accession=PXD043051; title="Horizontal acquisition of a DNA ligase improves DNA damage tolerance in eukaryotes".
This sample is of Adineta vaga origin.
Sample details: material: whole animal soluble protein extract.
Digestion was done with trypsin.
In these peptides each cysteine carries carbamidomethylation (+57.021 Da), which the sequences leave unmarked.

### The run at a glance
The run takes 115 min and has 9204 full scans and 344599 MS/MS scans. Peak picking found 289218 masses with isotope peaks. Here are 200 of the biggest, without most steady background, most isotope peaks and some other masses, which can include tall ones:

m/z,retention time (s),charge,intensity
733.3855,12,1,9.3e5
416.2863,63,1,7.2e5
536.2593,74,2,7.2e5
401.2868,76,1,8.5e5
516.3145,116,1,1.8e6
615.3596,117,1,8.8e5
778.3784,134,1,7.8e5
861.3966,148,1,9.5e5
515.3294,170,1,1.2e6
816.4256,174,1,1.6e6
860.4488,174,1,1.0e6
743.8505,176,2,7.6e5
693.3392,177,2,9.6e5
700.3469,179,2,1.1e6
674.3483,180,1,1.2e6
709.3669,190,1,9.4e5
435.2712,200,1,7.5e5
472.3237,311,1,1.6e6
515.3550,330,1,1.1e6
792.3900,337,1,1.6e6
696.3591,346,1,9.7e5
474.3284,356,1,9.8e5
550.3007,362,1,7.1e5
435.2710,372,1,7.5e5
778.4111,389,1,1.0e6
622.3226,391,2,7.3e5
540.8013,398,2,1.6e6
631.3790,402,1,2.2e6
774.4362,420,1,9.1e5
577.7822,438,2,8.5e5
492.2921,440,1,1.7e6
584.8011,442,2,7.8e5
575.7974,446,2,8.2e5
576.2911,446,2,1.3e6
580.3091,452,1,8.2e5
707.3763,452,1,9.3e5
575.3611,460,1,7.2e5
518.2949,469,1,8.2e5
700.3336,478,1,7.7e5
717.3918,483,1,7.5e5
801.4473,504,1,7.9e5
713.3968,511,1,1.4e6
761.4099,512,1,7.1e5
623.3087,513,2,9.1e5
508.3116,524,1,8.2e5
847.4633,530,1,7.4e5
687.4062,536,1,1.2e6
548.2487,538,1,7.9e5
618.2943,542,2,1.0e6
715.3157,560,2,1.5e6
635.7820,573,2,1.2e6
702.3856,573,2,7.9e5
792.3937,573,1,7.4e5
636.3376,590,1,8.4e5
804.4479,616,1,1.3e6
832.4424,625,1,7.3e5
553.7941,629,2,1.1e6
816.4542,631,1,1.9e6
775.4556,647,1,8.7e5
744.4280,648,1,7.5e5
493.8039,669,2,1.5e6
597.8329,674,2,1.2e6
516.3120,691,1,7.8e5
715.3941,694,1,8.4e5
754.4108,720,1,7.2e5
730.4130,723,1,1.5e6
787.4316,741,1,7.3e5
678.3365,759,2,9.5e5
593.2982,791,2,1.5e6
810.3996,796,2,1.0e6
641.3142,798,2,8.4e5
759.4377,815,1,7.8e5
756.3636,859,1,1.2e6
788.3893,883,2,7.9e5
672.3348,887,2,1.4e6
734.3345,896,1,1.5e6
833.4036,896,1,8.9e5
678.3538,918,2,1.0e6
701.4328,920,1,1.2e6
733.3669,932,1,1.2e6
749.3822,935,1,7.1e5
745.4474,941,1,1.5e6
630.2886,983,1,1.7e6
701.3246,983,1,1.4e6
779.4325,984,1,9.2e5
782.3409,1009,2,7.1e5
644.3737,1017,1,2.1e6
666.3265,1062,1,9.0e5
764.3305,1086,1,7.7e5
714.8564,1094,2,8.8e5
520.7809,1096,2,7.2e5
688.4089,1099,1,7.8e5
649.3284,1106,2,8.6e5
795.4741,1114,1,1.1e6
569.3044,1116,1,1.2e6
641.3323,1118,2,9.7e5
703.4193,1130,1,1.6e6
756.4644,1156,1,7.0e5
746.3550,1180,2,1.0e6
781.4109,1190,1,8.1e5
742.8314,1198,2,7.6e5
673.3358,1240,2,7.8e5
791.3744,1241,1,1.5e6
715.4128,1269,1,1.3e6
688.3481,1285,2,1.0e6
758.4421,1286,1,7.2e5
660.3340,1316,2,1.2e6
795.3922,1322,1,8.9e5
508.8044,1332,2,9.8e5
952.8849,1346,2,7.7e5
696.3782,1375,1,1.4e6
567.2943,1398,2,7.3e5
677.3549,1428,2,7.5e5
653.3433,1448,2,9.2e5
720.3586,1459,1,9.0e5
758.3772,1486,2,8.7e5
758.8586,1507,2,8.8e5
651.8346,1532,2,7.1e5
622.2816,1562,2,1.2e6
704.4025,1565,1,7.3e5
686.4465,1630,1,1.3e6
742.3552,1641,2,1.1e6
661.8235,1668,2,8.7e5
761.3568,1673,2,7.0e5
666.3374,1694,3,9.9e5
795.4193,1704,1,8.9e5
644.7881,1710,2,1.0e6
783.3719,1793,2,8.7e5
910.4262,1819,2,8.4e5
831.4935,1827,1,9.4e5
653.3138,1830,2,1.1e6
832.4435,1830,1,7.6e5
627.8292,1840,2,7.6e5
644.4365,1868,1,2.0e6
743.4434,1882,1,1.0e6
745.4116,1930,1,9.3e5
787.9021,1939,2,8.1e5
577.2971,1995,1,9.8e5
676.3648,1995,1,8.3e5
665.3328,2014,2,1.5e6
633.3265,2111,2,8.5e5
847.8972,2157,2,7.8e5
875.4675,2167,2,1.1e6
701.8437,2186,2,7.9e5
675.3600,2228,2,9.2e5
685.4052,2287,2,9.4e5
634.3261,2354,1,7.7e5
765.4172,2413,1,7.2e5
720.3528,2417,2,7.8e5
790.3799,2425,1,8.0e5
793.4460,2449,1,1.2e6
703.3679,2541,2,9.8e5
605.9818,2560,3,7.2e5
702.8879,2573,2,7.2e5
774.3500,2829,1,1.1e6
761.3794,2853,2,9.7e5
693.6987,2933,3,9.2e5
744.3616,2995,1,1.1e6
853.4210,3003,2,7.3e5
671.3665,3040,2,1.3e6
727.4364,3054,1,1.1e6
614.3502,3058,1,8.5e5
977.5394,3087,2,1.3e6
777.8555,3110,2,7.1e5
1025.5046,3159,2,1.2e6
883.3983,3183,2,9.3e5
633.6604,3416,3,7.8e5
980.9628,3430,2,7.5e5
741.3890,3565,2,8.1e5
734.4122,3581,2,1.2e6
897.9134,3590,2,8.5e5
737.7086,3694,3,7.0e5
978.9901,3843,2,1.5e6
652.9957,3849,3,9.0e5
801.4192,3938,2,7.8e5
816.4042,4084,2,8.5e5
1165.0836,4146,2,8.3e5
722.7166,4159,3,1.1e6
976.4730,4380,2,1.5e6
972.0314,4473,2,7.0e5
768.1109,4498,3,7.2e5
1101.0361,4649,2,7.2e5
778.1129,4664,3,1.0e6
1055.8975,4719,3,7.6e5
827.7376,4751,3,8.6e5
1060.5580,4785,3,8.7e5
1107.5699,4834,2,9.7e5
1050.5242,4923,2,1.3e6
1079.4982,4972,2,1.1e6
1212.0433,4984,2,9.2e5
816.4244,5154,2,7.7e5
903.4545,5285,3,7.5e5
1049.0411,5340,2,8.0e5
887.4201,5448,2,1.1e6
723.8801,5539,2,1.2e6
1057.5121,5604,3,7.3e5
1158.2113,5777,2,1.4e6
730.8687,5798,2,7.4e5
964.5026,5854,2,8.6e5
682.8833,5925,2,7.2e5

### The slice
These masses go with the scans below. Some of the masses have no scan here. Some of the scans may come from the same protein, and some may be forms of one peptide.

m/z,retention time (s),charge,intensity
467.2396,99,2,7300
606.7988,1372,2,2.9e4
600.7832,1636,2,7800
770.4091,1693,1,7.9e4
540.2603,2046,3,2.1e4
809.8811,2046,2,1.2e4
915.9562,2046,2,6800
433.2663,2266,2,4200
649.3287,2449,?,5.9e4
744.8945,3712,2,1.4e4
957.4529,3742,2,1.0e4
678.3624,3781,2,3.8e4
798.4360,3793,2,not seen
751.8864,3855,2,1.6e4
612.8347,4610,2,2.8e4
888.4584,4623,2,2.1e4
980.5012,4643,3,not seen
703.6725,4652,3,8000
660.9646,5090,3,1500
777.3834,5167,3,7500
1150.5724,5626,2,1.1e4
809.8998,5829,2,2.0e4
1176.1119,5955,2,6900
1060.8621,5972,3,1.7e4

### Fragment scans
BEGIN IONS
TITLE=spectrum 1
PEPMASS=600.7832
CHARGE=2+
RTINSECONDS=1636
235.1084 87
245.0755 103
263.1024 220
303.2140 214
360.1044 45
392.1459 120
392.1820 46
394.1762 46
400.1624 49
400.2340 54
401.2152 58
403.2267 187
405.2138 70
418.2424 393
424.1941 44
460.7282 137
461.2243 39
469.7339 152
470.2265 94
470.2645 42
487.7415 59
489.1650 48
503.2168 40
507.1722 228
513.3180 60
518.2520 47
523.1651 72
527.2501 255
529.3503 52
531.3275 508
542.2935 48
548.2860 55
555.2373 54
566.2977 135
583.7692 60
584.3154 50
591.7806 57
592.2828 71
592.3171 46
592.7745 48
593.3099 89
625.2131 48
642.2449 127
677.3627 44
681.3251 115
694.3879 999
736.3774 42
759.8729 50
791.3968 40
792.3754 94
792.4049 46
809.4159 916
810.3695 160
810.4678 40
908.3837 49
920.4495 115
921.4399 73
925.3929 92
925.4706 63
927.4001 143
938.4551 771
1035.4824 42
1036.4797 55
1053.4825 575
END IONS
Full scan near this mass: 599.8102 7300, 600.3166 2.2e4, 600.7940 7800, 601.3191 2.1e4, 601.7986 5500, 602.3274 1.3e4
Peak annotations:
303.2140  y2
418.2424  y3
531.3275  y4
694.3879  y5
809.4159  y6
405.2138  y6 2+
938.4551  y7
469.7339  y7 2+
1053.4825  y8
527.2501  y8 2+
263.1024  b2
392.1459  b3
507.1722  b4
400.2340  y3-H2O
401.2152  y3-NH3
513.3180  y4-H2O
677.3627  y5-NH3
791.3968  y6-H2O
920.4495  y7-H2O
921.4399  y7-NH3
460.7282  y7-H2O 2+
461.2243  y7-NH3 2+
1035.4824  y8-H2O
489.1650  b4-H2O
235.1084  a2
591.7806  precursor-H2O 2+
245.0755  int(DE)
360.1044  int(DED)
392.1820  int(DYI)
523.1651  int(DEDY)
548.2860  int(YIDR)
592.2828  precursor-H2O 2+ iso1
1036.4797  y8-H2O iso1
ID: FDEDYIDRK (99%)
From: Phospholipase (IZO911_LOCUS2528, A0A813MSL3, Adineta steineri)

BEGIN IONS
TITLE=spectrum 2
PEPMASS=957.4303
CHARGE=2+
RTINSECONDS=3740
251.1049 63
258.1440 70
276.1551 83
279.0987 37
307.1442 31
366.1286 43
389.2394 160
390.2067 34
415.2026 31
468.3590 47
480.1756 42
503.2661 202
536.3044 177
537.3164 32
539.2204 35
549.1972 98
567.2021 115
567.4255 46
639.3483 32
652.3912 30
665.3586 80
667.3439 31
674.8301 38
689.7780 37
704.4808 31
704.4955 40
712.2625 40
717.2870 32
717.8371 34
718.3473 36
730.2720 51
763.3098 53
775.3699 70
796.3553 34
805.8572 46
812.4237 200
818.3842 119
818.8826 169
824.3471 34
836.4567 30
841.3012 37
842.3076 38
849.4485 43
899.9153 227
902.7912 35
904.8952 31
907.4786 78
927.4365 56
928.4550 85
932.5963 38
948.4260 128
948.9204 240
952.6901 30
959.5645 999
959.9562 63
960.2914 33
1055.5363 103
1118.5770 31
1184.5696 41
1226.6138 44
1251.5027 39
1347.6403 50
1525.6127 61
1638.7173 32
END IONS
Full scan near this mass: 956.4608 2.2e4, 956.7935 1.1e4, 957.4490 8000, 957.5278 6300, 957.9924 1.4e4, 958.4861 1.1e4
Peak annotations:
276.1551  y2
389.2394  y3
536.3044  y4
665.3586  y5
812.4237  y6
927.4365  y7
1055.5363  y8
1184.5696  y9
1347.6403  y10
717.8371  y11 2+
818.3842  y13 2+
899.9153  y14 2+
279.0987  b2
366.1286  b3
480.1756  b4
567.2021  b5
730.2720  b6
689.7780  b11 2+
1525.6127  b12
763.3098  b12 2+
1638.7173  b13
258.1440  y2-H2O
549.1972  b5-H2O
712.2625  b6-H2O
841.3012  b7-H2O
251.1049  a2
948.4260  precursor-H2O 2+
948.9204  precursor-NH3 2+
818.8826  y13 2+ iso1
842.3076  b7-H2O iso1
ID: DYSNSYEKDFEFIEK (99%)
From: Phospholipase (IZO911_LOCUS2528, A0A813MSL3, Adineta steineri)

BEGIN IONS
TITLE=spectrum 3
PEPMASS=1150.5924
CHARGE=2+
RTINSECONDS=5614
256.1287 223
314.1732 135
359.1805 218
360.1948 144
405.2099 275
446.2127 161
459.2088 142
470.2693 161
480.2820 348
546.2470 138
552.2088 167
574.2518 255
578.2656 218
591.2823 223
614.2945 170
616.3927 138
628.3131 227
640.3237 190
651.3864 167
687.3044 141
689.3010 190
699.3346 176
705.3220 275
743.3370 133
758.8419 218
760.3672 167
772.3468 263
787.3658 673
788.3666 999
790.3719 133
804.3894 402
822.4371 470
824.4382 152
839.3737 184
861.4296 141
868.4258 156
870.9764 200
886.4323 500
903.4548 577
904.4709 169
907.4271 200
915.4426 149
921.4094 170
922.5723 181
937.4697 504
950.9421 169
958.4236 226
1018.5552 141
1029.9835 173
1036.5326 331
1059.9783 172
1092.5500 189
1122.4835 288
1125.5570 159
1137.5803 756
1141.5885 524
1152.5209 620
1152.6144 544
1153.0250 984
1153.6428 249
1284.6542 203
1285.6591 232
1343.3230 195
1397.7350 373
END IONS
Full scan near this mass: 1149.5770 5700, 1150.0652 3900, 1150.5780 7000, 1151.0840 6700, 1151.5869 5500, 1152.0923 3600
Peak annotations:
480.2820  y4
822.4371  y8
937.4697  y9
1036.5326  y10
1137.5803  y11
1284.6542  y12
1397.7350  y13
405.2099  b3
591.2823  b5
705.3220  b6
804.3894  b7
903.4548  b8
574.2518  b5-NH3
687.3044  b6-H2O
787.3658  b7-NH3
886.4323  b8-NH3
1141.5885  precursor-H2O 2+
1285.6591  y12 iso1
ID: QYLGENVVLFTVDGDGLGYLK (99%)
From: Beta-galactosidase (XAT740_LOCUS13278, A0A814GYE9, Adineta ricciae)

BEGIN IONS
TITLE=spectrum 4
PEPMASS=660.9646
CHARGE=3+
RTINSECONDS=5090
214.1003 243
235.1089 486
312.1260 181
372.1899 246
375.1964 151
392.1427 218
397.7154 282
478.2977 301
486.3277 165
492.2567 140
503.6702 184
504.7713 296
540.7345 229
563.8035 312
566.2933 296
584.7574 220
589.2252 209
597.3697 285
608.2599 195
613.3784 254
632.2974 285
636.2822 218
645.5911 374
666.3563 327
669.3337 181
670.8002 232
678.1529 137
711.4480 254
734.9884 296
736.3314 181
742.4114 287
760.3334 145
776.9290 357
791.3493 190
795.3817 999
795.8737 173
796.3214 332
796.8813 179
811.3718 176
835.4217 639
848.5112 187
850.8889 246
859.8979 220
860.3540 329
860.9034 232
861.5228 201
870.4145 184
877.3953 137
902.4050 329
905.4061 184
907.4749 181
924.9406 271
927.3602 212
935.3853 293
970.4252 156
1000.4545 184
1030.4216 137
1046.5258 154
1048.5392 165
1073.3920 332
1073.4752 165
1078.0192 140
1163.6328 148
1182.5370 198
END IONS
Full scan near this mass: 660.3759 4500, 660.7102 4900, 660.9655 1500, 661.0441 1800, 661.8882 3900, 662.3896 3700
Peak annotations:
566.2933  y4
795.3817  y12 2+
859.8979  y13 2+
392.1427  b3
1182.5370  y9-H2O
850.8889  y13-H2O 2+
235.1089  a2
ID: DFEFIEKFDEDYIDR (60%)
From: Phospholipase (IZO911_LOCUS2528, A0A813MSL3, Adineta steineri), if the peptide is right

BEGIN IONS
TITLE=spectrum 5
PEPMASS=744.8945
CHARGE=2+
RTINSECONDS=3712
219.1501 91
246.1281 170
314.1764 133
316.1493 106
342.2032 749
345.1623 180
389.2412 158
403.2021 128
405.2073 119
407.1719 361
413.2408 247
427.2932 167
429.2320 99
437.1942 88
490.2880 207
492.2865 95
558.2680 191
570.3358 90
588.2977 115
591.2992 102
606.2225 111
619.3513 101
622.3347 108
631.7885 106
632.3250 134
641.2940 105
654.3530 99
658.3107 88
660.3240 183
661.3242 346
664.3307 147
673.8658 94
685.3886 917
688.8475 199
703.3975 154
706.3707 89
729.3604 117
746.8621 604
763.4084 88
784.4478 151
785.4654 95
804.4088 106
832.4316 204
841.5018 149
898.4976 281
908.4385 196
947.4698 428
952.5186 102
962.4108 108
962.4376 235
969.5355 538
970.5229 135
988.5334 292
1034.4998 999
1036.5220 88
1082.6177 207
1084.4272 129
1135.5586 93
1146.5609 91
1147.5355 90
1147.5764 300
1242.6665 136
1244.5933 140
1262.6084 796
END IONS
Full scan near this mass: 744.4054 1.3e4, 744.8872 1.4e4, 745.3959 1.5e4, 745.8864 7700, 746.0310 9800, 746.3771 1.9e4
Peak annotations:
389.2412  y3
490.2880  y4
703.3975  y6
832.4316  y7
947.4698  y8
1034.4998  y9
1147.5764  y10
1262.6084  y11
342.2032  b3
685.3886  y6-H2O
1244.5933  y11-H2O
316.1493  int(DLS)
429.2320  int(IDLS)
ID: IIDLSDENVTELK (50%) or LIDLSDENVTELK (50%)
The I/L forms fit the peaks equally well.
From: Phospholipase (IZO911_LOCUS2528, A0A813MSL3, Adineta steineri)

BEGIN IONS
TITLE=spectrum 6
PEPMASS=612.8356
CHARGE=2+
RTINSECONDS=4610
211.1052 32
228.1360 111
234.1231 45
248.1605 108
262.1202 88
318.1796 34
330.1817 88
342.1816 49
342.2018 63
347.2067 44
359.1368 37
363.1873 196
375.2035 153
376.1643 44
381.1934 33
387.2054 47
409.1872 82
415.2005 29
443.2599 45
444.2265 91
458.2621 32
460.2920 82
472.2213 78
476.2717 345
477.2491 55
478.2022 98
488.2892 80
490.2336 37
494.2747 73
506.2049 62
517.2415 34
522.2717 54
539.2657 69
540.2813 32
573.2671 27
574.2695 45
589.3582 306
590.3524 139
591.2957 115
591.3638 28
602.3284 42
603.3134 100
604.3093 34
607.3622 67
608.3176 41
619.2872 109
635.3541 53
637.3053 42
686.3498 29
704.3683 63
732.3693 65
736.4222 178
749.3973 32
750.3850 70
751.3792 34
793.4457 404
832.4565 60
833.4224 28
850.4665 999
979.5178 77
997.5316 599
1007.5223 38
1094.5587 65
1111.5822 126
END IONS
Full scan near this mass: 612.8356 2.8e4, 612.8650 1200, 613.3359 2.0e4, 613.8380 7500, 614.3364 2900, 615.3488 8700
Peak annotations:
248.1605  y2
363.1873  y3
476.2717  y4
589.3582  y5
736.4222  y6
793.4457  y7
850.4665  y8
997.5316  y9
1111.5822  y10
228.1360  b2
375.2035  b3
749.3973  b7
458.2621  y4-H2O
832.4565  y8-H2O
979.5178  y9-H2O
1094.5587  y10-NH3
211.1052  b2-NH3
415.2005  b4-NH3
472.2213  b5-NH3
619.2872  b6-NH3
732.3693  b7-NH3
347.2067  a3
234.1231  int(NF-CO)
262.1202  int(NF)
318.1796  int(GFL)
342.2018  int(LLD)
376.1643  int(NFGG)
409.1872  int(FGGF)
ID: LNFGGFLLDTK (99%)
From: Beta-galactosidase (XAT740_LOCUS13278, A0A814GYE9, Adineta ricciae)

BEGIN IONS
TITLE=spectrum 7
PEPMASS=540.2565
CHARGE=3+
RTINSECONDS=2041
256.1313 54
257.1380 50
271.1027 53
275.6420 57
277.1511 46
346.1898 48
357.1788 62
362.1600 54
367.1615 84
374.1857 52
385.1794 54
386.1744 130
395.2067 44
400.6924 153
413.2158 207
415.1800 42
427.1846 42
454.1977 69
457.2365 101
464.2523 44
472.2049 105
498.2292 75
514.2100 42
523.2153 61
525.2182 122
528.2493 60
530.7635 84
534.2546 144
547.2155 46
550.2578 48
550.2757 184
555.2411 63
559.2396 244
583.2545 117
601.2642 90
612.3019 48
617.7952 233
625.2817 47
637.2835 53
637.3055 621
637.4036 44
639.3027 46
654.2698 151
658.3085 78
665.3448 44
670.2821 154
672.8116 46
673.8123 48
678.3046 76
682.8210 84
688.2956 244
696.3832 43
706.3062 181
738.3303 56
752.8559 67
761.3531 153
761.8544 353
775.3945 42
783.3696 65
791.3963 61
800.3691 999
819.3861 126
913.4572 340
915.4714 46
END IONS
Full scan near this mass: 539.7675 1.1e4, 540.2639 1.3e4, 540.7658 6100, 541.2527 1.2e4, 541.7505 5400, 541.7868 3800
Peak annotations:
413.2158  y3
550.2757  y4
275.6420  y4 2+
637.3055  y5
800.3691  y6
400.6924  y6 2+
913.4572  y7
457.2365  y7 2+
530.7635  y8 2+
617.7952  y10 2+
761.3531  y13 2+
256.1313  b3
385.1794  b4
472.2049  b5
559.2396  b6
706.3062  b7
819.3861  b8
395.2067  y3-H2O
673.8123  y11-NH3 2+
367.1615  b4-H2O
454.1977  b5-H2O
688.2956  b7-H2O
357.1788  a4
791.3963  a8
534.2546  precursor-H2O 3+
362.1600  int(SHH)
525.2182  int(YSHH)
ID: PGTESSFLYSHHEK (99%)
From: Phospholipase (IZO911_LOCUS2528, A0A813MSL3, Adineta steineri)

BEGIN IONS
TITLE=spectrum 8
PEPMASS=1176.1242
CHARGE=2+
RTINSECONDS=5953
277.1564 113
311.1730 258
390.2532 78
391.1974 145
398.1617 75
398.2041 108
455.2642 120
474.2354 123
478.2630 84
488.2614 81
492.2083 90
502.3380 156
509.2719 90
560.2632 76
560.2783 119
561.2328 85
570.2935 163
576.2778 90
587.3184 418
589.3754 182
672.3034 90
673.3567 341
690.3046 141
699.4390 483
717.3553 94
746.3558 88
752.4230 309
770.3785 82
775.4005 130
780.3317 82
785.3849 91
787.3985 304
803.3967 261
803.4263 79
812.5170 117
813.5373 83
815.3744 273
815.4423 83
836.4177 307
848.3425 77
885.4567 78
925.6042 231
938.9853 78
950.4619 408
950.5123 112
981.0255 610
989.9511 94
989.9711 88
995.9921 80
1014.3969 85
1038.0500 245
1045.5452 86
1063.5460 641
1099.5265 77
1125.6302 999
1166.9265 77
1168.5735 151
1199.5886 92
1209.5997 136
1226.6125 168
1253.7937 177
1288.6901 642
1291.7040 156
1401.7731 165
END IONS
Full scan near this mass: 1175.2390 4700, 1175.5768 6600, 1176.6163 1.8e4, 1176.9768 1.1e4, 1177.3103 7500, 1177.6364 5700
Peak annotations:
589.3754  y5
752.4230  y6
1125.6302  y9
1288.6901  y10
1401.7731  y11
474.2354  b4
803.3967  b7
950.4619  b8
1063.5460  b9
1226.6125  b10
785.3849  b7-H2O
1045.5452  b9-H2O
1209.5997  b10-NH3
775.4005  a7
311.1730  int(NPV)
ID: VYNPVTEFLYPYLYTITVR (90%)
From: Phospholipase (IZO911_LOCUS2528, A0A813MSL3, Adineta steineri)

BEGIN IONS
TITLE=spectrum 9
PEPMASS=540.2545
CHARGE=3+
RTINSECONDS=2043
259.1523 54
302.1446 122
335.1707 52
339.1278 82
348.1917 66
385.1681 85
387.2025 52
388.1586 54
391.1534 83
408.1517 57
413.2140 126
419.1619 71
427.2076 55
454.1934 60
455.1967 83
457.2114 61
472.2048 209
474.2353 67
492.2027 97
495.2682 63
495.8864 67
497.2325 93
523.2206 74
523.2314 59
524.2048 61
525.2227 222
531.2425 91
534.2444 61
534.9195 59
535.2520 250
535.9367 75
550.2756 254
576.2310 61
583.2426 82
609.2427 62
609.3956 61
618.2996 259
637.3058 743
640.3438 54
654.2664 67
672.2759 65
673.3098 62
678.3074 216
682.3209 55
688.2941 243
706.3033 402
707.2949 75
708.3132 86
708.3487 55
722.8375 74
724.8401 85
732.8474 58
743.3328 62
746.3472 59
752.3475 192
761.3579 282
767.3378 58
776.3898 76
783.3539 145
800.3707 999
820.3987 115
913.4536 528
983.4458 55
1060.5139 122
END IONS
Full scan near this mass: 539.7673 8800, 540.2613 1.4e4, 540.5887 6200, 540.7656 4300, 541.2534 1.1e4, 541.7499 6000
The same precursor as scan 7 and at about the same time. Recurring here: that scan's b5, b7, y3, y4, y5, y6, y7 and y13 2+.
Peak annotations:
413.2140  y3
550.2756  y4
637.3058  y5
800.3707  y6
913.4536  y7
1060.5139  y8
682.3209  y11 2+
732.8474  y12 2+
761.3579  y13 2+
385.1681  b4
472.2048  b5
706.3033  b7
783.3539  y6-NH3
673.3098  y11-H2O 2+
752.3475  y13-H2O 2+
454.1934  b5-H2O
688.2941  b7-H2O
678.3074  a7
534.2444  precursor-H2O 3+
348.1917  int(SFL)
525.2227  int(YSHH)
ID: PGTESSFLYSHHEK (99%)
From: Phospholipase (IZO911_LOCUS2528, A0A813MSL3, Adineta steineri)

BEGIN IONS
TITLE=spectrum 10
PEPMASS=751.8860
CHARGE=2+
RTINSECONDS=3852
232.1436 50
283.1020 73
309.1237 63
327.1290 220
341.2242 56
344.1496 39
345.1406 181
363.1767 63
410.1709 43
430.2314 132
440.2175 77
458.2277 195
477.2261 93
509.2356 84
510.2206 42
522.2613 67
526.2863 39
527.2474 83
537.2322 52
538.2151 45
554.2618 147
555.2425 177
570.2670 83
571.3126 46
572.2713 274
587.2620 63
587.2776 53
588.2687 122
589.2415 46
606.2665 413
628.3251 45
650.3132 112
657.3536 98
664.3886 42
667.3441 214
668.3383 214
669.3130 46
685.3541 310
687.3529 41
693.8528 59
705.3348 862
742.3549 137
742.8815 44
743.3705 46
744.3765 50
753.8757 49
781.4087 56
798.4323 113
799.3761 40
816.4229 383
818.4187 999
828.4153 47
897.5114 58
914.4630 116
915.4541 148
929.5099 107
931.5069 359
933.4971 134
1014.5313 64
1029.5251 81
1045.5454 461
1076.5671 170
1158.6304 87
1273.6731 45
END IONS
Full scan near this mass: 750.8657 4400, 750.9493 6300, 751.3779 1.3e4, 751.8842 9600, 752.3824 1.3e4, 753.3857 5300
Peak annotations:
232.1436  y2
363.1767  y3
477.2261  y4
606.2665  y5
705.3348  y6
818.4187  y7
931.5069  y8
1045.5454  y9
1158.6304  y10
687.3529  y12 2+
345.1406  b3
458.2277  b4
572.2713  b5
685.3541  b6
798.4323  b7
897.5114  b8
589.2415  y5-NH3
914.4630  y8-NH3
571.3126  y10-NH3 2+
628.3251  y11-NH3 2+
327.1290  b3-H2O
440.2175  b4-H2O
554.2618  b5-H2O
555.2425  b5-NH3
667.3441  b6-H2O
668.3383  b6-NH3
781.4087  b7-NH3
430.2314  a4
657.3536  a6
742.8815  precursor-H2O 2+
743.3705  precursor-NH3 2+
ID: ETNLNIIVENMGR (99%)
From: Beta-galactosidase (XAT740_LOCUS13278, A0A814GYE9, Adineta ricciae)

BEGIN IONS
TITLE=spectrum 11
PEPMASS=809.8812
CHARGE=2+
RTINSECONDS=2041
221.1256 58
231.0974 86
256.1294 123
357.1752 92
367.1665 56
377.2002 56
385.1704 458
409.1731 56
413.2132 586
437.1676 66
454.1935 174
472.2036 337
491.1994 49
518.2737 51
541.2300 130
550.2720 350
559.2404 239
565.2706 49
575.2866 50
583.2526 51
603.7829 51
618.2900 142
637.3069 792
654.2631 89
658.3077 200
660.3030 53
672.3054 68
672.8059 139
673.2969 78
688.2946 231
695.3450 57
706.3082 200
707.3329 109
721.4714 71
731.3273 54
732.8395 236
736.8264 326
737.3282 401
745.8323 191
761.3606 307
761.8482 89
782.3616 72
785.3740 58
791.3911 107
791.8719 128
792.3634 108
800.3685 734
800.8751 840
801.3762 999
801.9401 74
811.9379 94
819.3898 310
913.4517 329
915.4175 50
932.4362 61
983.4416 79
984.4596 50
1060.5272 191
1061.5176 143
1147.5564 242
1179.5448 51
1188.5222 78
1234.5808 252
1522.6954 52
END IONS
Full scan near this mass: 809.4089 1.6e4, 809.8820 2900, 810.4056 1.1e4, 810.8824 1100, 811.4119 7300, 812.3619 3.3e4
Same neutral mass as scan 7, at another charge and at about the same time. The peaks in common include that scan's b7, b8, y3, y4, y5, y6, y7 and y13 2+.
Peak annotations:
413.2132  y3
550.2720  y4
637.3069  y5
800.3685  y6
913.4517  y7
1060.5272  y8
1147.5564  y9
1234.5808  y10
732.8395  y12 2+
761.3606  y13 2+
256.1294  b3
385.1704  b4
472.2036  b5
559.2404  b6
706.3082  b7
819.3898  b8
603.7829  b11 2+
672.3054  b12 2+
736.8264  b13 2+
782.3616  y6-H2O
565.2706  y9-H2O 2+
367.1665  b4-H2O
454.1935  b5-H2O
541.2300  b6-H2O
688.2946  b7-H2O
1188.5222  b11-H2O
357.1752  a4
791.3911  a8
800.8751  precursor-H2O 2+
801.3762  precursor-NH3 2+
231.0974  int(TE)
491.1994  int(SHHE)
737.3282  b13 2+ iso1
ID: PGTESSFLYSHHEK (99%)
From: Phospholipase (IZO911_LOCUS2528, A0A813MSL3, Adineta steineri)

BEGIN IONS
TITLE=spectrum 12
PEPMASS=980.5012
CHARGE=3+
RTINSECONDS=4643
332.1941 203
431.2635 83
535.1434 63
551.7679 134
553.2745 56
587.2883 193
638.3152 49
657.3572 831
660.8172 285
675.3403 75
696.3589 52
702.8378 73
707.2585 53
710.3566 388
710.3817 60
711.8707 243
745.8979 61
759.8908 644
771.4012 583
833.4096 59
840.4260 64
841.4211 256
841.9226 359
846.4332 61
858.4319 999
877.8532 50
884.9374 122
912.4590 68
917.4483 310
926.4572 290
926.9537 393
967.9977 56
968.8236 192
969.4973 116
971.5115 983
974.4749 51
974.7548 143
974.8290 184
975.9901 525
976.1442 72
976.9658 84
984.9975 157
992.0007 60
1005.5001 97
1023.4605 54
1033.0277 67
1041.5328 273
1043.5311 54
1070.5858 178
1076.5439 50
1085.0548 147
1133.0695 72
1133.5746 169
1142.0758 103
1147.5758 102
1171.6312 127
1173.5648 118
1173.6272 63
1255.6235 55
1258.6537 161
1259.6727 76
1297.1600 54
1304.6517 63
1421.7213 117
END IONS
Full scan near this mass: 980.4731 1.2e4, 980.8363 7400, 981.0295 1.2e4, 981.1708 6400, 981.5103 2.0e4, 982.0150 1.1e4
Peak annotations:
332.1941  y3
431.2635  y4
657.3572  y6
771.4012  y7
858.4319  y8
971.5115  y9
1070.5858  y10
1171.6312  y11
1258.6537  y12
1421.7213  y13
1133.0695  y21 2+
675.3403  b5
974.4749  b8
551.7679  b9 2+
1173.5648  b10
587.2883  b10 2+
660.8172  b11 2+
710.3566  b12 2+
759.8908  b13 2+
841.4211  b14 2+
884.9374  b15 2+
984.9975  b17 2+
1041.5328  b18 2+
1085.0548  b19 2+
1142.0758  b20 2+
1304.6517  b23 2+
840.4260  y8-H2O
926.4572  b16-H2O 2+
926.9537  b16-NH3 2+
975.9901  b17-H2O 2+
1033.0277  b18-NH3 2+
1076.5439  b19-NH3 2+
1133.5746  b20-NH3 2+
974.8290  precursor-NH3 3+
841.9226  b14 2+ iso1
ID: RFEELGQNQAFVVYSTVLSNPEVQGK (99%)
From: Beta-galactosidase (XAT740_LOCUS13278, A0A814GYE9, Adineta ricciae)

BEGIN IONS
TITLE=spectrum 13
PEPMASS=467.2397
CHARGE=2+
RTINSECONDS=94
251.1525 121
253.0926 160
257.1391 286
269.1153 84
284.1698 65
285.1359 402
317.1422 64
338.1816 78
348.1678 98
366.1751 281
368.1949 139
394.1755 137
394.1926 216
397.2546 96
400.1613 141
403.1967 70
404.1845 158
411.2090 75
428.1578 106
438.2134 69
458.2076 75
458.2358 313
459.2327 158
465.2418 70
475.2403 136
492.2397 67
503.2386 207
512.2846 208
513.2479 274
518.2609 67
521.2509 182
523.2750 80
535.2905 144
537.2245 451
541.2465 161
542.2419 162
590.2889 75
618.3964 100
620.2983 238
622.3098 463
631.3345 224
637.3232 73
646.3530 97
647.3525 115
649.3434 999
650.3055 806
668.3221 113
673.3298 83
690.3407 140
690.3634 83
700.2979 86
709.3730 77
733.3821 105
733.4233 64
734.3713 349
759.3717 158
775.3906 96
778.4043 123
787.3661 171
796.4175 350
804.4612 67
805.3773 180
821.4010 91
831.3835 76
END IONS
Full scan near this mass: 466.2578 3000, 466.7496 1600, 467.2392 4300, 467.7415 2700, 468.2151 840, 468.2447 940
Peak annotations:
284.1698  y2
397.2546  y3
512.2846  y4
649.3434  y5
796.4175  y6
285.1359  b2
537.2245  b4
269.1153  b4 2+
650.3055  b5
787.3661  b6
394.1926  b6 2+
631.3345  y5-H2O
778.4043  y6-H2O
404.1845  b3-H2O
257.1391  a2
622.3098  a5
759.3717  a6
458.2358  precursor-H2O 2+
251.1525  int(LH)
253.0926  int(HD)
400.1613  int(FHD)
503.2386  int(HDLH)
513.2479  int(FHDL)
ID: HFHDLHK (99%)
From: Phospholipase (IZO911_LOCUS2528, A0A813MSL3, Adineta steineri)

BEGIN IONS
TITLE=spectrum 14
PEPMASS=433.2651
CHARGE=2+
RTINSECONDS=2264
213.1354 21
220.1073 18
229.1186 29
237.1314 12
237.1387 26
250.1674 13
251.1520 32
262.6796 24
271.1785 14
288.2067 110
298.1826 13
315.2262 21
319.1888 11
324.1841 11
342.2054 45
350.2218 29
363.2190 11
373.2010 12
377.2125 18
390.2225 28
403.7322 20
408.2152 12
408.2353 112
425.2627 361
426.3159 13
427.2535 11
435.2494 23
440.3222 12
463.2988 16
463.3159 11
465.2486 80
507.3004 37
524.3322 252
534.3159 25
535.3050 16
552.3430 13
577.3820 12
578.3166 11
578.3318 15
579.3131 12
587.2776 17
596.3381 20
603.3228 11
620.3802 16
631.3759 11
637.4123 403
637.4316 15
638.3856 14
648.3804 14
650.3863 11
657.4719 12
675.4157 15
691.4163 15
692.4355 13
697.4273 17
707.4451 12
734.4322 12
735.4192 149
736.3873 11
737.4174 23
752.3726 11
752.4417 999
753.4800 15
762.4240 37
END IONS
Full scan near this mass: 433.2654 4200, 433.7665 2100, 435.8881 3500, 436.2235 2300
Peak annotations:
288.2067  y2
425.2627  y3
524.3322  y4
637.4123  y5
752.4417  y6
229.1186  b2
342.2054  b3
578.3318  b5
691.4163  b6
271.1785  y2-NH3
408.2353  y3-NH3
507.3004  y4-NH3
734.4322  y6-H2O
735.4192  y6-NH3
251.1520  int(HL)
350.2218  int(LVH)
465.2486  int(DLVH)
ID: IDLVHLR (95%)
From: Beta-galactosidase (XAT740_LOCUS13278, A0A814GYE9, Adineta ricciae)

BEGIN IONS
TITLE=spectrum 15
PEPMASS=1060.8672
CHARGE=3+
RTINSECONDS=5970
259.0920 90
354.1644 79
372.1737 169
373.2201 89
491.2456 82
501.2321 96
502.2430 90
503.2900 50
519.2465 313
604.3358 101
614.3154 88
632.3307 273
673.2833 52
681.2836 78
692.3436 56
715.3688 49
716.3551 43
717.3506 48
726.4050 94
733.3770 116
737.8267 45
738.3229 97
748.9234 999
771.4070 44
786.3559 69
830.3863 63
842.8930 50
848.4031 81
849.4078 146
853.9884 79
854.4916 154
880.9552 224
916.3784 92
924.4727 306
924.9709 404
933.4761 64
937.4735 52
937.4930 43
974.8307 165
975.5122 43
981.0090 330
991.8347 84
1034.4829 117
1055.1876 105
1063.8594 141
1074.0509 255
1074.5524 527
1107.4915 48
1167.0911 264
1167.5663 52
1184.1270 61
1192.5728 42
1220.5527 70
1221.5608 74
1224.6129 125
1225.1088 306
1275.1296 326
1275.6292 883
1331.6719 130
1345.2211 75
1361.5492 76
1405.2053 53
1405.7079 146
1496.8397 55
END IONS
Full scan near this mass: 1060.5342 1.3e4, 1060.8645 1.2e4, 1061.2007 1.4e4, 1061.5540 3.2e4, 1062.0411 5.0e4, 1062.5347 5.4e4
Peak annotations: no ion series assigned
ID: no peptide assigned

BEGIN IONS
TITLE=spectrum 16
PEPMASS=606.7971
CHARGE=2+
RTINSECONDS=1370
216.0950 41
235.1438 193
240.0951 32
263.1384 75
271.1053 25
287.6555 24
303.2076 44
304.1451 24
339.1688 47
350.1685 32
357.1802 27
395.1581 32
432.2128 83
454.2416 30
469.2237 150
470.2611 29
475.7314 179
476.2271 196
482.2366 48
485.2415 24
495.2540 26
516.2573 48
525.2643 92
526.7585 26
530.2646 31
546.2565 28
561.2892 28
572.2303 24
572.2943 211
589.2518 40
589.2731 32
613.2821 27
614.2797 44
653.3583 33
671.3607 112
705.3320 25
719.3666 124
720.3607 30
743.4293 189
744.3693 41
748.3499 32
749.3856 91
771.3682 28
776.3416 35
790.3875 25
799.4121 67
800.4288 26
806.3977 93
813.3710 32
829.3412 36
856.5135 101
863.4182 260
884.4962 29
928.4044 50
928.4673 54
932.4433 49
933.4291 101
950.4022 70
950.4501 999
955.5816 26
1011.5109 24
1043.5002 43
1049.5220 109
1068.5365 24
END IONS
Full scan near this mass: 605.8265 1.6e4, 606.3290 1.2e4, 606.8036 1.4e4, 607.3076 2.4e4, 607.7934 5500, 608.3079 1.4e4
Peak annotations:
469.2237  y3
719.3666  y5
806.3977  y6
863.4182  y7
432.2128  y7 2+
950.4501  y8
475.7314  y8 2+
1049.5220  y9
525.2643  y9 2+
263.1384  b2
350.1685  b3
744.3693  b7
589.2518  y4-NH3
932.4433  y8-H2O
933.4291  y8-NH3
516.2573  y9-H2O 2+
235.1438  a2
ID: YVSGSIHMYR (99%)
From: Beta-galactosidase (XAT740_LOCUS13278, A0A814GYE9, Adineta ricciae)

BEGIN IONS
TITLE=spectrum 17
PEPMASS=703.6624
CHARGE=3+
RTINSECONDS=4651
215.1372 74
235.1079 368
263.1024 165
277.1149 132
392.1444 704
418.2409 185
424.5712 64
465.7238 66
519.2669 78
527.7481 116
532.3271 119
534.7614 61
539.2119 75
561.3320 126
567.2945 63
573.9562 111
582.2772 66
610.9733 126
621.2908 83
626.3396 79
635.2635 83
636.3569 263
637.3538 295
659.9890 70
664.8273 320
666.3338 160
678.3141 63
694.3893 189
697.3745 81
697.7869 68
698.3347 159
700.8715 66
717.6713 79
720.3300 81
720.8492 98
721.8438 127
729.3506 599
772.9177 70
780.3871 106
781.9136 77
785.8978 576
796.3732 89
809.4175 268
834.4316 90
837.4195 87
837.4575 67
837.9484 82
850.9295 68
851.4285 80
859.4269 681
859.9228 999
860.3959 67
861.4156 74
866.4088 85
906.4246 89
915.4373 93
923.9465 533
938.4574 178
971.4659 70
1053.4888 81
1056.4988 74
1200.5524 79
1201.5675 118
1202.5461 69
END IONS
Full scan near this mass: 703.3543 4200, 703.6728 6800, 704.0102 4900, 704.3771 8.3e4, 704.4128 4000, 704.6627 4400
Compared with scan 1, the neutral mass is about 908.41 Da heavier. Recurring here: that scan's y3, y5, y6, y7 and y8. Moved by the same mass, divided by the ion's charge: that scan's y6 2+ to 859.4269 (y13 2+ here), y7 2+ to 923.9465 (y14 2+ here).
Peak annotations:
418.2409  y3
694.3893  y5
809.4175  y6
938.4574  y7
1053.4888  y8
1200.5524  y9
664.8273  y10 2+
729.3506  y11 2+
785.8978  y12 2+
859.4269  y13 2+
923.9465  y14 2+
263.1024  b2
392.1444  b3
539.2119  b4
1056.4988  b8
915.4373  y14-NH3 2+
235.1079  a2
859.9228  y13 2+ iso1
ID: DFEFIEKFDEDYIDRK (99%)
From: Phospholipase (IZO911_LOCUS2528, A0A813MSL3, Adineta steineri)

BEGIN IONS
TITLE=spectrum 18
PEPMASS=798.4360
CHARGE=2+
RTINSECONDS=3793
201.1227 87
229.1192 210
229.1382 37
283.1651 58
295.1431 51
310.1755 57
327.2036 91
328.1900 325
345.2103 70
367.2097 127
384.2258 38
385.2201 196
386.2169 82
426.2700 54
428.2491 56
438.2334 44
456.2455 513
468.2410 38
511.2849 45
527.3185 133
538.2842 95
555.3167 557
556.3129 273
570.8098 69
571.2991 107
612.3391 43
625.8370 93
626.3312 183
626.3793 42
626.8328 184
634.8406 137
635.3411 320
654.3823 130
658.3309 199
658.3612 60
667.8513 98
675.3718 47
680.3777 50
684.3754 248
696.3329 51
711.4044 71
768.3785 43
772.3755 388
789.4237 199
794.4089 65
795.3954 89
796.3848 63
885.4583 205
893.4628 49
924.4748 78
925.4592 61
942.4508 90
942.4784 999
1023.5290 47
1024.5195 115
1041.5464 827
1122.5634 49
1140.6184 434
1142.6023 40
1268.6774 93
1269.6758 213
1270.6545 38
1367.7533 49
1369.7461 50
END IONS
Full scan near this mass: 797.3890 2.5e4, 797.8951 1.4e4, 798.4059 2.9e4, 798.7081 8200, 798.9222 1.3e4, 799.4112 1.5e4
Peak annotations:
385.2201  y3
571.2991  y4
658.3309  y5
772.3755  y6
885.4583  y7
942.4784  y8
1041.5464  y9
1140.6184  y10
570.8098  y10 2+
1268.6774  y11
634.8406  y11 2+
1367.7533  y12
684.3754  y12 2+
229.1192  b2
328.1900  b3
456.2455  b4
555.3167  b5
654.3823  b6
711.4044  b7
367.2097  y3-H2O
924.4748  y8-H2O
925.4592  y8-NH3
1023.5290  y9-H2O
1024.5195  y9-NH3
625.8370  y11-H2O 2+
626.3312  y11-NH3 2+
675.3718  y12-H2O 2+
310.1755  b3-H2O
438.2334  b4-H2O
538.2842  b5-NH3
201.1227  a2
428.2491  a4
527.3185  a5
789.4237  precursor-H2O 2+
327.2036  int(VQV)
384.2258  int(QVVG)
426.2700  int(VQVV)
626.8328  y11-NH3 2+ iso1
ID: DIVQVVGLNSWHTK (99%)
From: Phospholipase (IZO911_LOCUS2528, A0A813MSL3, Adineta steineri)

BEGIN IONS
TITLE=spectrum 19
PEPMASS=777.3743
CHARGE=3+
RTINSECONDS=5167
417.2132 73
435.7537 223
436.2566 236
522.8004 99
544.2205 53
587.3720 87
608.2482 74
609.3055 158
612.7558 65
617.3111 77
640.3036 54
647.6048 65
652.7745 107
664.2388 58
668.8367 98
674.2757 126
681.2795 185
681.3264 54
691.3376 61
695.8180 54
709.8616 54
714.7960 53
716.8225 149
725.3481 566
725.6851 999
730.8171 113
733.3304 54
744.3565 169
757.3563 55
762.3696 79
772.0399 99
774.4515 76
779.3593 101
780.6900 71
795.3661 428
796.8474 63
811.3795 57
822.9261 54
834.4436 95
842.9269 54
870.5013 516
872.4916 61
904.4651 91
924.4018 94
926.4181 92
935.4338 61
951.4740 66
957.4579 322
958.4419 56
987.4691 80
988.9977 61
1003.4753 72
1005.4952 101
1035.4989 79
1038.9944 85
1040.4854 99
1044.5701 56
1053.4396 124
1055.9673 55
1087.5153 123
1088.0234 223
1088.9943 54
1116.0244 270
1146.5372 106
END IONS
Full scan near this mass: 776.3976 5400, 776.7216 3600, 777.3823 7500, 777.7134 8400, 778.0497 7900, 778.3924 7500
Peak annotations:
587.3720  y4
870.5013  y6
435.7537  y6 2+
957.4579  y16 2+
1038.9944  y17 2+
1087.5153  y18 2+
725.3481  y18 3+
1116.0244  y19 2+
744.3565  y19 3+
417.2132  b4
674.2757  b13 2+
730.8171  b14 2+
608.2482  b11-H2O 2+
664.2388  int(PYGCGE)
436.2566  y6 2+ iso1
725.6851  y18 3+ iso1
1088.0234  y18 2+ iso1
ID: VGPYGCGEHEFGGLPWWLLR (90%)
From: Beta-galactosidase (XAT740_LOCUS13278, A0A814GYE9, Adineta ricciae)

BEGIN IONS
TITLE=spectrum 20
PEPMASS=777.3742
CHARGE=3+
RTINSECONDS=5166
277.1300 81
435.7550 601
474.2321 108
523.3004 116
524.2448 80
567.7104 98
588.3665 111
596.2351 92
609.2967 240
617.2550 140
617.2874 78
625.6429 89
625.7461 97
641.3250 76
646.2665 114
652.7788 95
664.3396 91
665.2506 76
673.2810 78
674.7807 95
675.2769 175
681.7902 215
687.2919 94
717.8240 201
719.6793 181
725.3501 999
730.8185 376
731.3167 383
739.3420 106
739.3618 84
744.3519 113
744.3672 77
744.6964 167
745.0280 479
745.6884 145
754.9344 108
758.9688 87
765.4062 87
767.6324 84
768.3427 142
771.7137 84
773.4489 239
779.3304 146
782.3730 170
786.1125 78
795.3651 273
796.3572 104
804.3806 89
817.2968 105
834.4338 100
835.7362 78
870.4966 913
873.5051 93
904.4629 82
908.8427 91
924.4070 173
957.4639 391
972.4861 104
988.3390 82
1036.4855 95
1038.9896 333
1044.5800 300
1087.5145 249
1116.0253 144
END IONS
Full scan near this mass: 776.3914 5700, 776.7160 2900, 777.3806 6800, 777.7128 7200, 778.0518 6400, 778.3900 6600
Same precursor as scan 19 and at about the same time. Recurring here: scan 19's y6, y6 2+, y16 2+, y17 2+, y18 2+, y18 3+, y19 2+ and y19 3+.
Peak annotations:
773.4489  y5
870.4966  y6
435.7550  y6 2+
957.4639  y16 2+
1038.9896  y17 2+
1087.5145  y18 2+
725.3501  y18 3+
1116.0253  y19 2+
744.3519  y19 3+
474.2321  b5
617.2550  b11 2+
730.8185  b14 2+
779.3304  b15 2+
673.2810  b7-H2O
771.7137  precursor-NH3 3+
731.3167  b14 2+ iso1
ID: VGPYGCGEHEFGGLPWWLLR (90%)
From: Beta-galactosidase (XAT740_LOCUS13278, A0A814GYE9, Adineta ricciae)

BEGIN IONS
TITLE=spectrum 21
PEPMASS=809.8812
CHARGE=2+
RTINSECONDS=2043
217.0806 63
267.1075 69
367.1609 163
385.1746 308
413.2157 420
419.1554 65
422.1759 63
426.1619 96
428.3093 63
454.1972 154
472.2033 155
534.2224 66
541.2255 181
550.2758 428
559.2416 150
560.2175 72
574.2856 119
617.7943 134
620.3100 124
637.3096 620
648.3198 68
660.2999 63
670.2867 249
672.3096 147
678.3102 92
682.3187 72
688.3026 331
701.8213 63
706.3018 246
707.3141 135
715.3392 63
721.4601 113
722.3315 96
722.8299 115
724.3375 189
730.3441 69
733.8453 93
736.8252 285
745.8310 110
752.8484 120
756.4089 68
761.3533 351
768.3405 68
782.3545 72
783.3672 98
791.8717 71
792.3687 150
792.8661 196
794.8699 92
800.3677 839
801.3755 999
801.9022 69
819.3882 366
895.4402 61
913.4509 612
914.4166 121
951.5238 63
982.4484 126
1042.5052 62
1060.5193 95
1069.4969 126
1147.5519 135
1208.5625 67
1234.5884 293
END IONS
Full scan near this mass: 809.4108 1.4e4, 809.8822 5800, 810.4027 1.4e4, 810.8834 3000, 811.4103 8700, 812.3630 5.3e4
The same precursor as scan 11 and at about the same time. Recurring here: that scan's y4, y5, y6, y7, y8, y9, y10 and y13 2+.
Peak annotations:
413.2157  y3
550.2758  y4
637.3096  y5
800.3677  y6
913.4509  y7
1060.5193  y8
1147.5519  y9
574.2856  y9 2+
1234.5884  y10
617.7943  y10 2+
682.3187  y11 2+
761.3533  y13 2+
385.1746  b4
472.2033  b5
559.2416  b6
706.3018  b7
819.3882  b8
982.4484  b9
1069.4969  b10
672.3096  b12 2+
736.8252  b13 2+
782.3545  y6-H2O
895.4402  y7-H2O
1042.5052  y8-H2O
724.3375  y12-NH3 2+
752.8484  y13-NH3 2+
367.1609  b4-H2O
454.1972  b5-H2O
541.2255  b6-H2O
688.3026  b7-H2O
678.3102  a7
801.3755  precursor-NH3 2+
217.0806  int(ES)
267.1075  int(HE)
ID: PGTESSFLYSHHEK (99%)
From: Phospholipase (IZO911_LOCUS2528, A0A813MSL3, Adineta steineri)

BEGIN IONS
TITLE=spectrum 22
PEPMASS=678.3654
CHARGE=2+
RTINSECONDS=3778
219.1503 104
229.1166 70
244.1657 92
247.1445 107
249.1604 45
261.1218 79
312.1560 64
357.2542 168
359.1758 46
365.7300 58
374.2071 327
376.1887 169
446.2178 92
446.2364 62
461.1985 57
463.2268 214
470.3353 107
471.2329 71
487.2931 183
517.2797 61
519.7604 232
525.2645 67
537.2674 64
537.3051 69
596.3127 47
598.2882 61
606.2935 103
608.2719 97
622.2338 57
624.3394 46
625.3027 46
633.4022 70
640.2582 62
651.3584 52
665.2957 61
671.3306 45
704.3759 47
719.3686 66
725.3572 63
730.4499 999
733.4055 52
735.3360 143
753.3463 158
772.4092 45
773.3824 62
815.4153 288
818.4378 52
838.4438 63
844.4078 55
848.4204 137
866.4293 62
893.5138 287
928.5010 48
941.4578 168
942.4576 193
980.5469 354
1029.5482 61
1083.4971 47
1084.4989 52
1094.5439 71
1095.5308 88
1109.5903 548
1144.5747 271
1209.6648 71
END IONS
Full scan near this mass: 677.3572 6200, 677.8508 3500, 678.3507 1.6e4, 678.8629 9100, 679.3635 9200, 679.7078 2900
Peak annotations: no ion series assigned
ID: not identified

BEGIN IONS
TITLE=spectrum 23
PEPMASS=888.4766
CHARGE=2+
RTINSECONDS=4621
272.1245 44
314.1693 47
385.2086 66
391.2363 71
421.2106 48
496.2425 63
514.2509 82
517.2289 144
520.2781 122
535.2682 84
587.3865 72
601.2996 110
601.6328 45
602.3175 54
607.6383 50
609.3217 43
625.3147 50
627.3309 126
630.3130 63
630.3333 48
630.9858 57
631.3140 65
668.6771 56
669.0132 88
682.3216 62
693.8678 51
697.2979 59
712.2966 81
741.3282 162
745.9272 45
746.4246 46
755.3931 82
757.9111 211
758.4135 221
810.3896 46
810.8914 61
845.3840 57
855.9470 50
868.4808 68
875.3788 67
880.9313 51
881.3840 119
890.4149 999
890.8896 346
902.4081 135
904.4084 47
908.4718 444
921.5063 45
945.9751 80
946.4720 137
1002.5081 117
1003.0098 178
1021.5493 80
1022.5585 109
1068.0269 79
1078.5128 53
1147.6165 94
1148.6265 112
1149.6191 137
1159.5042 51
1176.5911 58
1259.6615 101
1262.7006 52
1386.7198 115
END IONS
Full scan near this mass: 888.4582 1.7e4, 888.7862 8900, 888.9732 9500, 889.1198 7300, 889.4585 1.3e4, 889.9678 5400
Peak annotations:
535.2682  y5
908.4718  y8
1021.5493  y9
1149.6191  y10
1262.7006  y11
314.1693  b3
385.2086  b4
514.2509  b5
627.3309  b6
755.3931  b7
868.4808  b8
630.3333  y6-H2O
758.4135  y14-H2O 2+
496.2425  b5-H2O
609.3217  b6-H2O
272.1245  int(AAE)
ID: ELAAELQIPYIETSAK (90%)
From: Beta-galactosidase (XAT740_LOCUS13278, A0A814GYE9, Adineta ricciae)

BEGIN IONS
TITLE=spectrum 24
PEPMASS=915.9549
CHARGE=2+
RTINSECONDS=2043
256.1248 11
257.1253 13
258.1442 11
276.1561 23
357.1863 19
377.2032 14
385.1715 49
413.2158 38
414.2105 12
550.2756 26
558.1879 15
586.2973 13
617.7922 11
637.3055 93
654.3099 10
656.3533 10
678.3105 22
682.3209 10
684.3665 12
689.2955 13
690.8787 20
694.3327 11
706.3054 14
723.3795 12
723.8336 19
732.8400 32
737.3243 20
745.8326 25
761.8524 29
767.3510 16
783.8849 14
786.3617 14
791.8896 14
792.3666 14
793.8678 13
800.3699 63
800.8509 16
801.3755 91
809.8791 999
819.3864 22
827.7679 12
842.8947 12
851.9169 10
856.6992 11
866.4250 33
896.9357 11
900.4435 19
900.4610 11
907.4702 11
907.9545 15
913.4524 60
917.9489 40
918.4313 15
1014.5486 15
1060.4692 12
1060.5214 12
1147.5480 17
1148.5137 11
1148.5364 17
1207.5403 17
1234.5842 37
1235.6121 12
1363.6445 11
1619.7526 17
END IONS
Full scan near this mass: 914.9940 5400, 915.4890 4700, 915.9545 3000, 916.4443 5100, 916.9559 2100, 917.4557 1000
Compared with scan 11, this peptide measures about 212.15 Da heavier. The two peak together, so the shorter may have broken off the longer in the ion source. Shared peaks include that scan's y4, y5, y6, y7, y8, y9, y10 and y12 2+. Moved by the same mass, divided by the ion's charge: scan 11's b5 to 684.3665 (b7 here), b13 2+ to 842.8947 (b15 2+ here).
Peak annotations:
276.1561  y2
413.2158  y3
550.2756  y4
637.3055  y5
800.3699  y6
913.4524  y7
1060.5214  y8
1147.5480  y9
1234.5842  y10
617.7922  y10 2+
1363.6445  y11
682.3209  y11 2+
732.8400  y12 2+
809.8791  y14 2+
866.4250  y15 2+
684.3665  b7
842.8947  b15 2+
258.1442  y2-H2O
723.8336  y12-H2O 2+
801.3755  y14-NH3 2+
900.4435  b9-H2O
385.1715  int(PGTE)
ID: VLPGTESSFLYSHHEK (99%)
From: Phospholipase (IZO911_LOCUS2528, A0A813MSL3, Adineta steineri)

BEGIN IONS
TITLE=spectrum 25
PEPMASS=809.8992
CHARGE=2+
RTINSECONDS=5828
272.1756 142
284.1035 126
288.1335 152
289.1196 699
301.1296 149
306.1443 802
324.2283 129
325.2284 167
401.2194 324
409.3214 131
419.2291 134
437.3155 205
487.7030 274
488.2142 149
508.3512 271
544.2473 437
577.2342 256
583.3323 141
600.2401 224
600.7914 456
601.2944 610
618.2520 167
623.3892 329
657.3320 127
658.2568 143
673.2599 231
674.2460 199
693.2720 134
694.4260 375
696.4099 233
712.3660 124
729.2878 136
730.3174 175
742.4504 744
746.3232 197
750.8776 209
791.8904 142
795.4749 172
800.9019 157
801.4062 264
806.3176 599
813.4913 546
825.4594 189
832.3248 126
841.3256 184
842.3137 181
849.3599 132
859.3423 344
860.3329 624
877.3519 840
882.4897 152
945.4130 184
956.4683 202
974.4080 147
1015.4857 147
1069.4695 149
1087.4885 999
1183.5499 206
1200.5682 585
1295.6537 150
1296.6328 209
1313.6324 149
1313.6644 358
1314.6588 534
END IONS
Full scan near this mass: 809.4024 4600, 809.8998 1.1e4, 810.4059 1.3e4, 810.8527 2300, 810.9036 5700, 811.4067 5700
Peak annotations:
306.1443  y2
419.2291  y3
742.4504  y6
813.4913  y7
301.1296  b2
618.2520  b5
806.3176  b7
877.3519  b8
974.4080  b9
1087.4885  b10
1200.5682  b11
1313.6644  b12
288.1335  y2-H2O
401.2194  y3-H2O
795.4749  y7-H2O
284.1035  b2-NH3
600.2401  b5-H2O
859.3423  b8-H2O
860.3329  b8-NH3
1069.4695  b10-H2O
1183.5499  b11-NH3
1295.6537  b12-H2O
1296.6328  b12-NH3
849.3599  a8
800.9019  precursor-H2O 2+
324.2283  int(PIL)
437.3155  int(PILL)
623.3892  int(PILLW)
801.4062  precursor-H2O 2+ iso1
1314.6588  b12 iso1
ID: WNTSEGMAPILLWT (99%)
From: Phospholipase (IZO911_LOCUS2528, A0A813MSL3, Adineta steineri)

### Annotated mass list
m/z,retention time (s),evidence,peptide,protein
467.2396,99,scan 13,HFHDLHK,Phospholipase (A0A813MSL3)
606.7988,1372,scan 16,YVSGSIHMYR,Beta-galactosidase (A0A814GYE9)
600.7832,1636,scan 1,FDEDYIDRK,Phospholipase (A0A813MSL3)
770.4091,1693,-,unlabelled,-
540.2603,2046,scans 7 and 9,PGTESSFLYSHHEK,Phospholipase (A0A813MSL3)
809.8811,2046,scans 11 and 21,PGTESSFLYSHHEK,Phospholipase (A0A813MSL3)
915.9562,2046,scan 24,VLPGTESSFLYSHHEK,Phospholipase (A0A813MSL3)
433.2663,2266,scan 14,IDLVHLR,Beta-galactosidase (A0A814GYE9)
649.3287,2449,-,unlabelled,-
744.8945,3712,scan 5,IIDLSDENVTELK (I or L uncertain),Phospholipase (A0A813MSL3)
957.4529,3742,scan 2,DYSNSYEKDFEFIEK,Phospholipase (A0A813MSL3)
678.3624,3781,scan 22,unlabelled,-
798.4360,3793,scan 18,DIVQVVGLNSWHTK,Phospholipase (A0A813MSL3)
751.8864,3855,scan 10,ETNLNIIVENMGR,Beta-galactosidase (A0A814GYE9)
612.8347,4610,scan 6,LNFGGFLLDTK,Beta-galactosidase (A0A814GYE9)
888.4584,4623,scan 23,ELAAELQIPYIETSAK,Beta-galactosidase (A0A814GYE9)
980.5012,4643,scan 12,RFEELGQNQAFVVYSTVLSNPEVQGK,Beta-galactosidase (A0A814GYE9)
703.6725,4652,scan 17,DFEFIEKFDEDYIDRK,Phospholipase (A0A813MSL3)
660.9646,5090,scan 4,DFEFIEKFDEDYIDR (uncertain),"Phospholipase (A0A813MSL3), if the peptide is right"
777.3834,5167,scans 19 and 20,VGPYGCGEHEFGGLPWWLLR,Beta-galactosidase (A0A814GYE9)
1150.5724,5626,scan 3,QYLGENVVLFTVDGDGLGYLK,Beta-galactosidase (A0A814GYE9)
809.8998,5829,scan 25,WNTSEGMAPILLWT,Phospholipase (A0A813MSL3)
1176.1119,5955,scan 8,VYNPVTEFLYPYLYTITVR,Phospholipase (A0A813MSL3)
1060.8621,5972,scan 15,unlabelled,-

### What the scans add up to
- Scans 1, 2, 5, 7, 8, 9, 11, 13, 17, 18, 21, 24 and 25: 10 peptides of Phospholipase (IZO911_LOCUS2528, A0A813MSL3, Adineta steineri). These scans cover residues 88-106, 121-127, 434-447, 470-485, 513-525, 689-712 and 1102-1115 of its 1115 residues. Scan 4 may belong here too.
- Scans 3, 6, 10, 12, 14, 16, 19, 20 and 23: 8 peptides of Beta-galactosidase (XAT740_LOCUS13278, A0A814GYE9, Adineta ricciae). These scans cover residues 126-132, 141-156, 228-237, 300-319, 388-408, 583-608 and 650-673 of its 837 residues.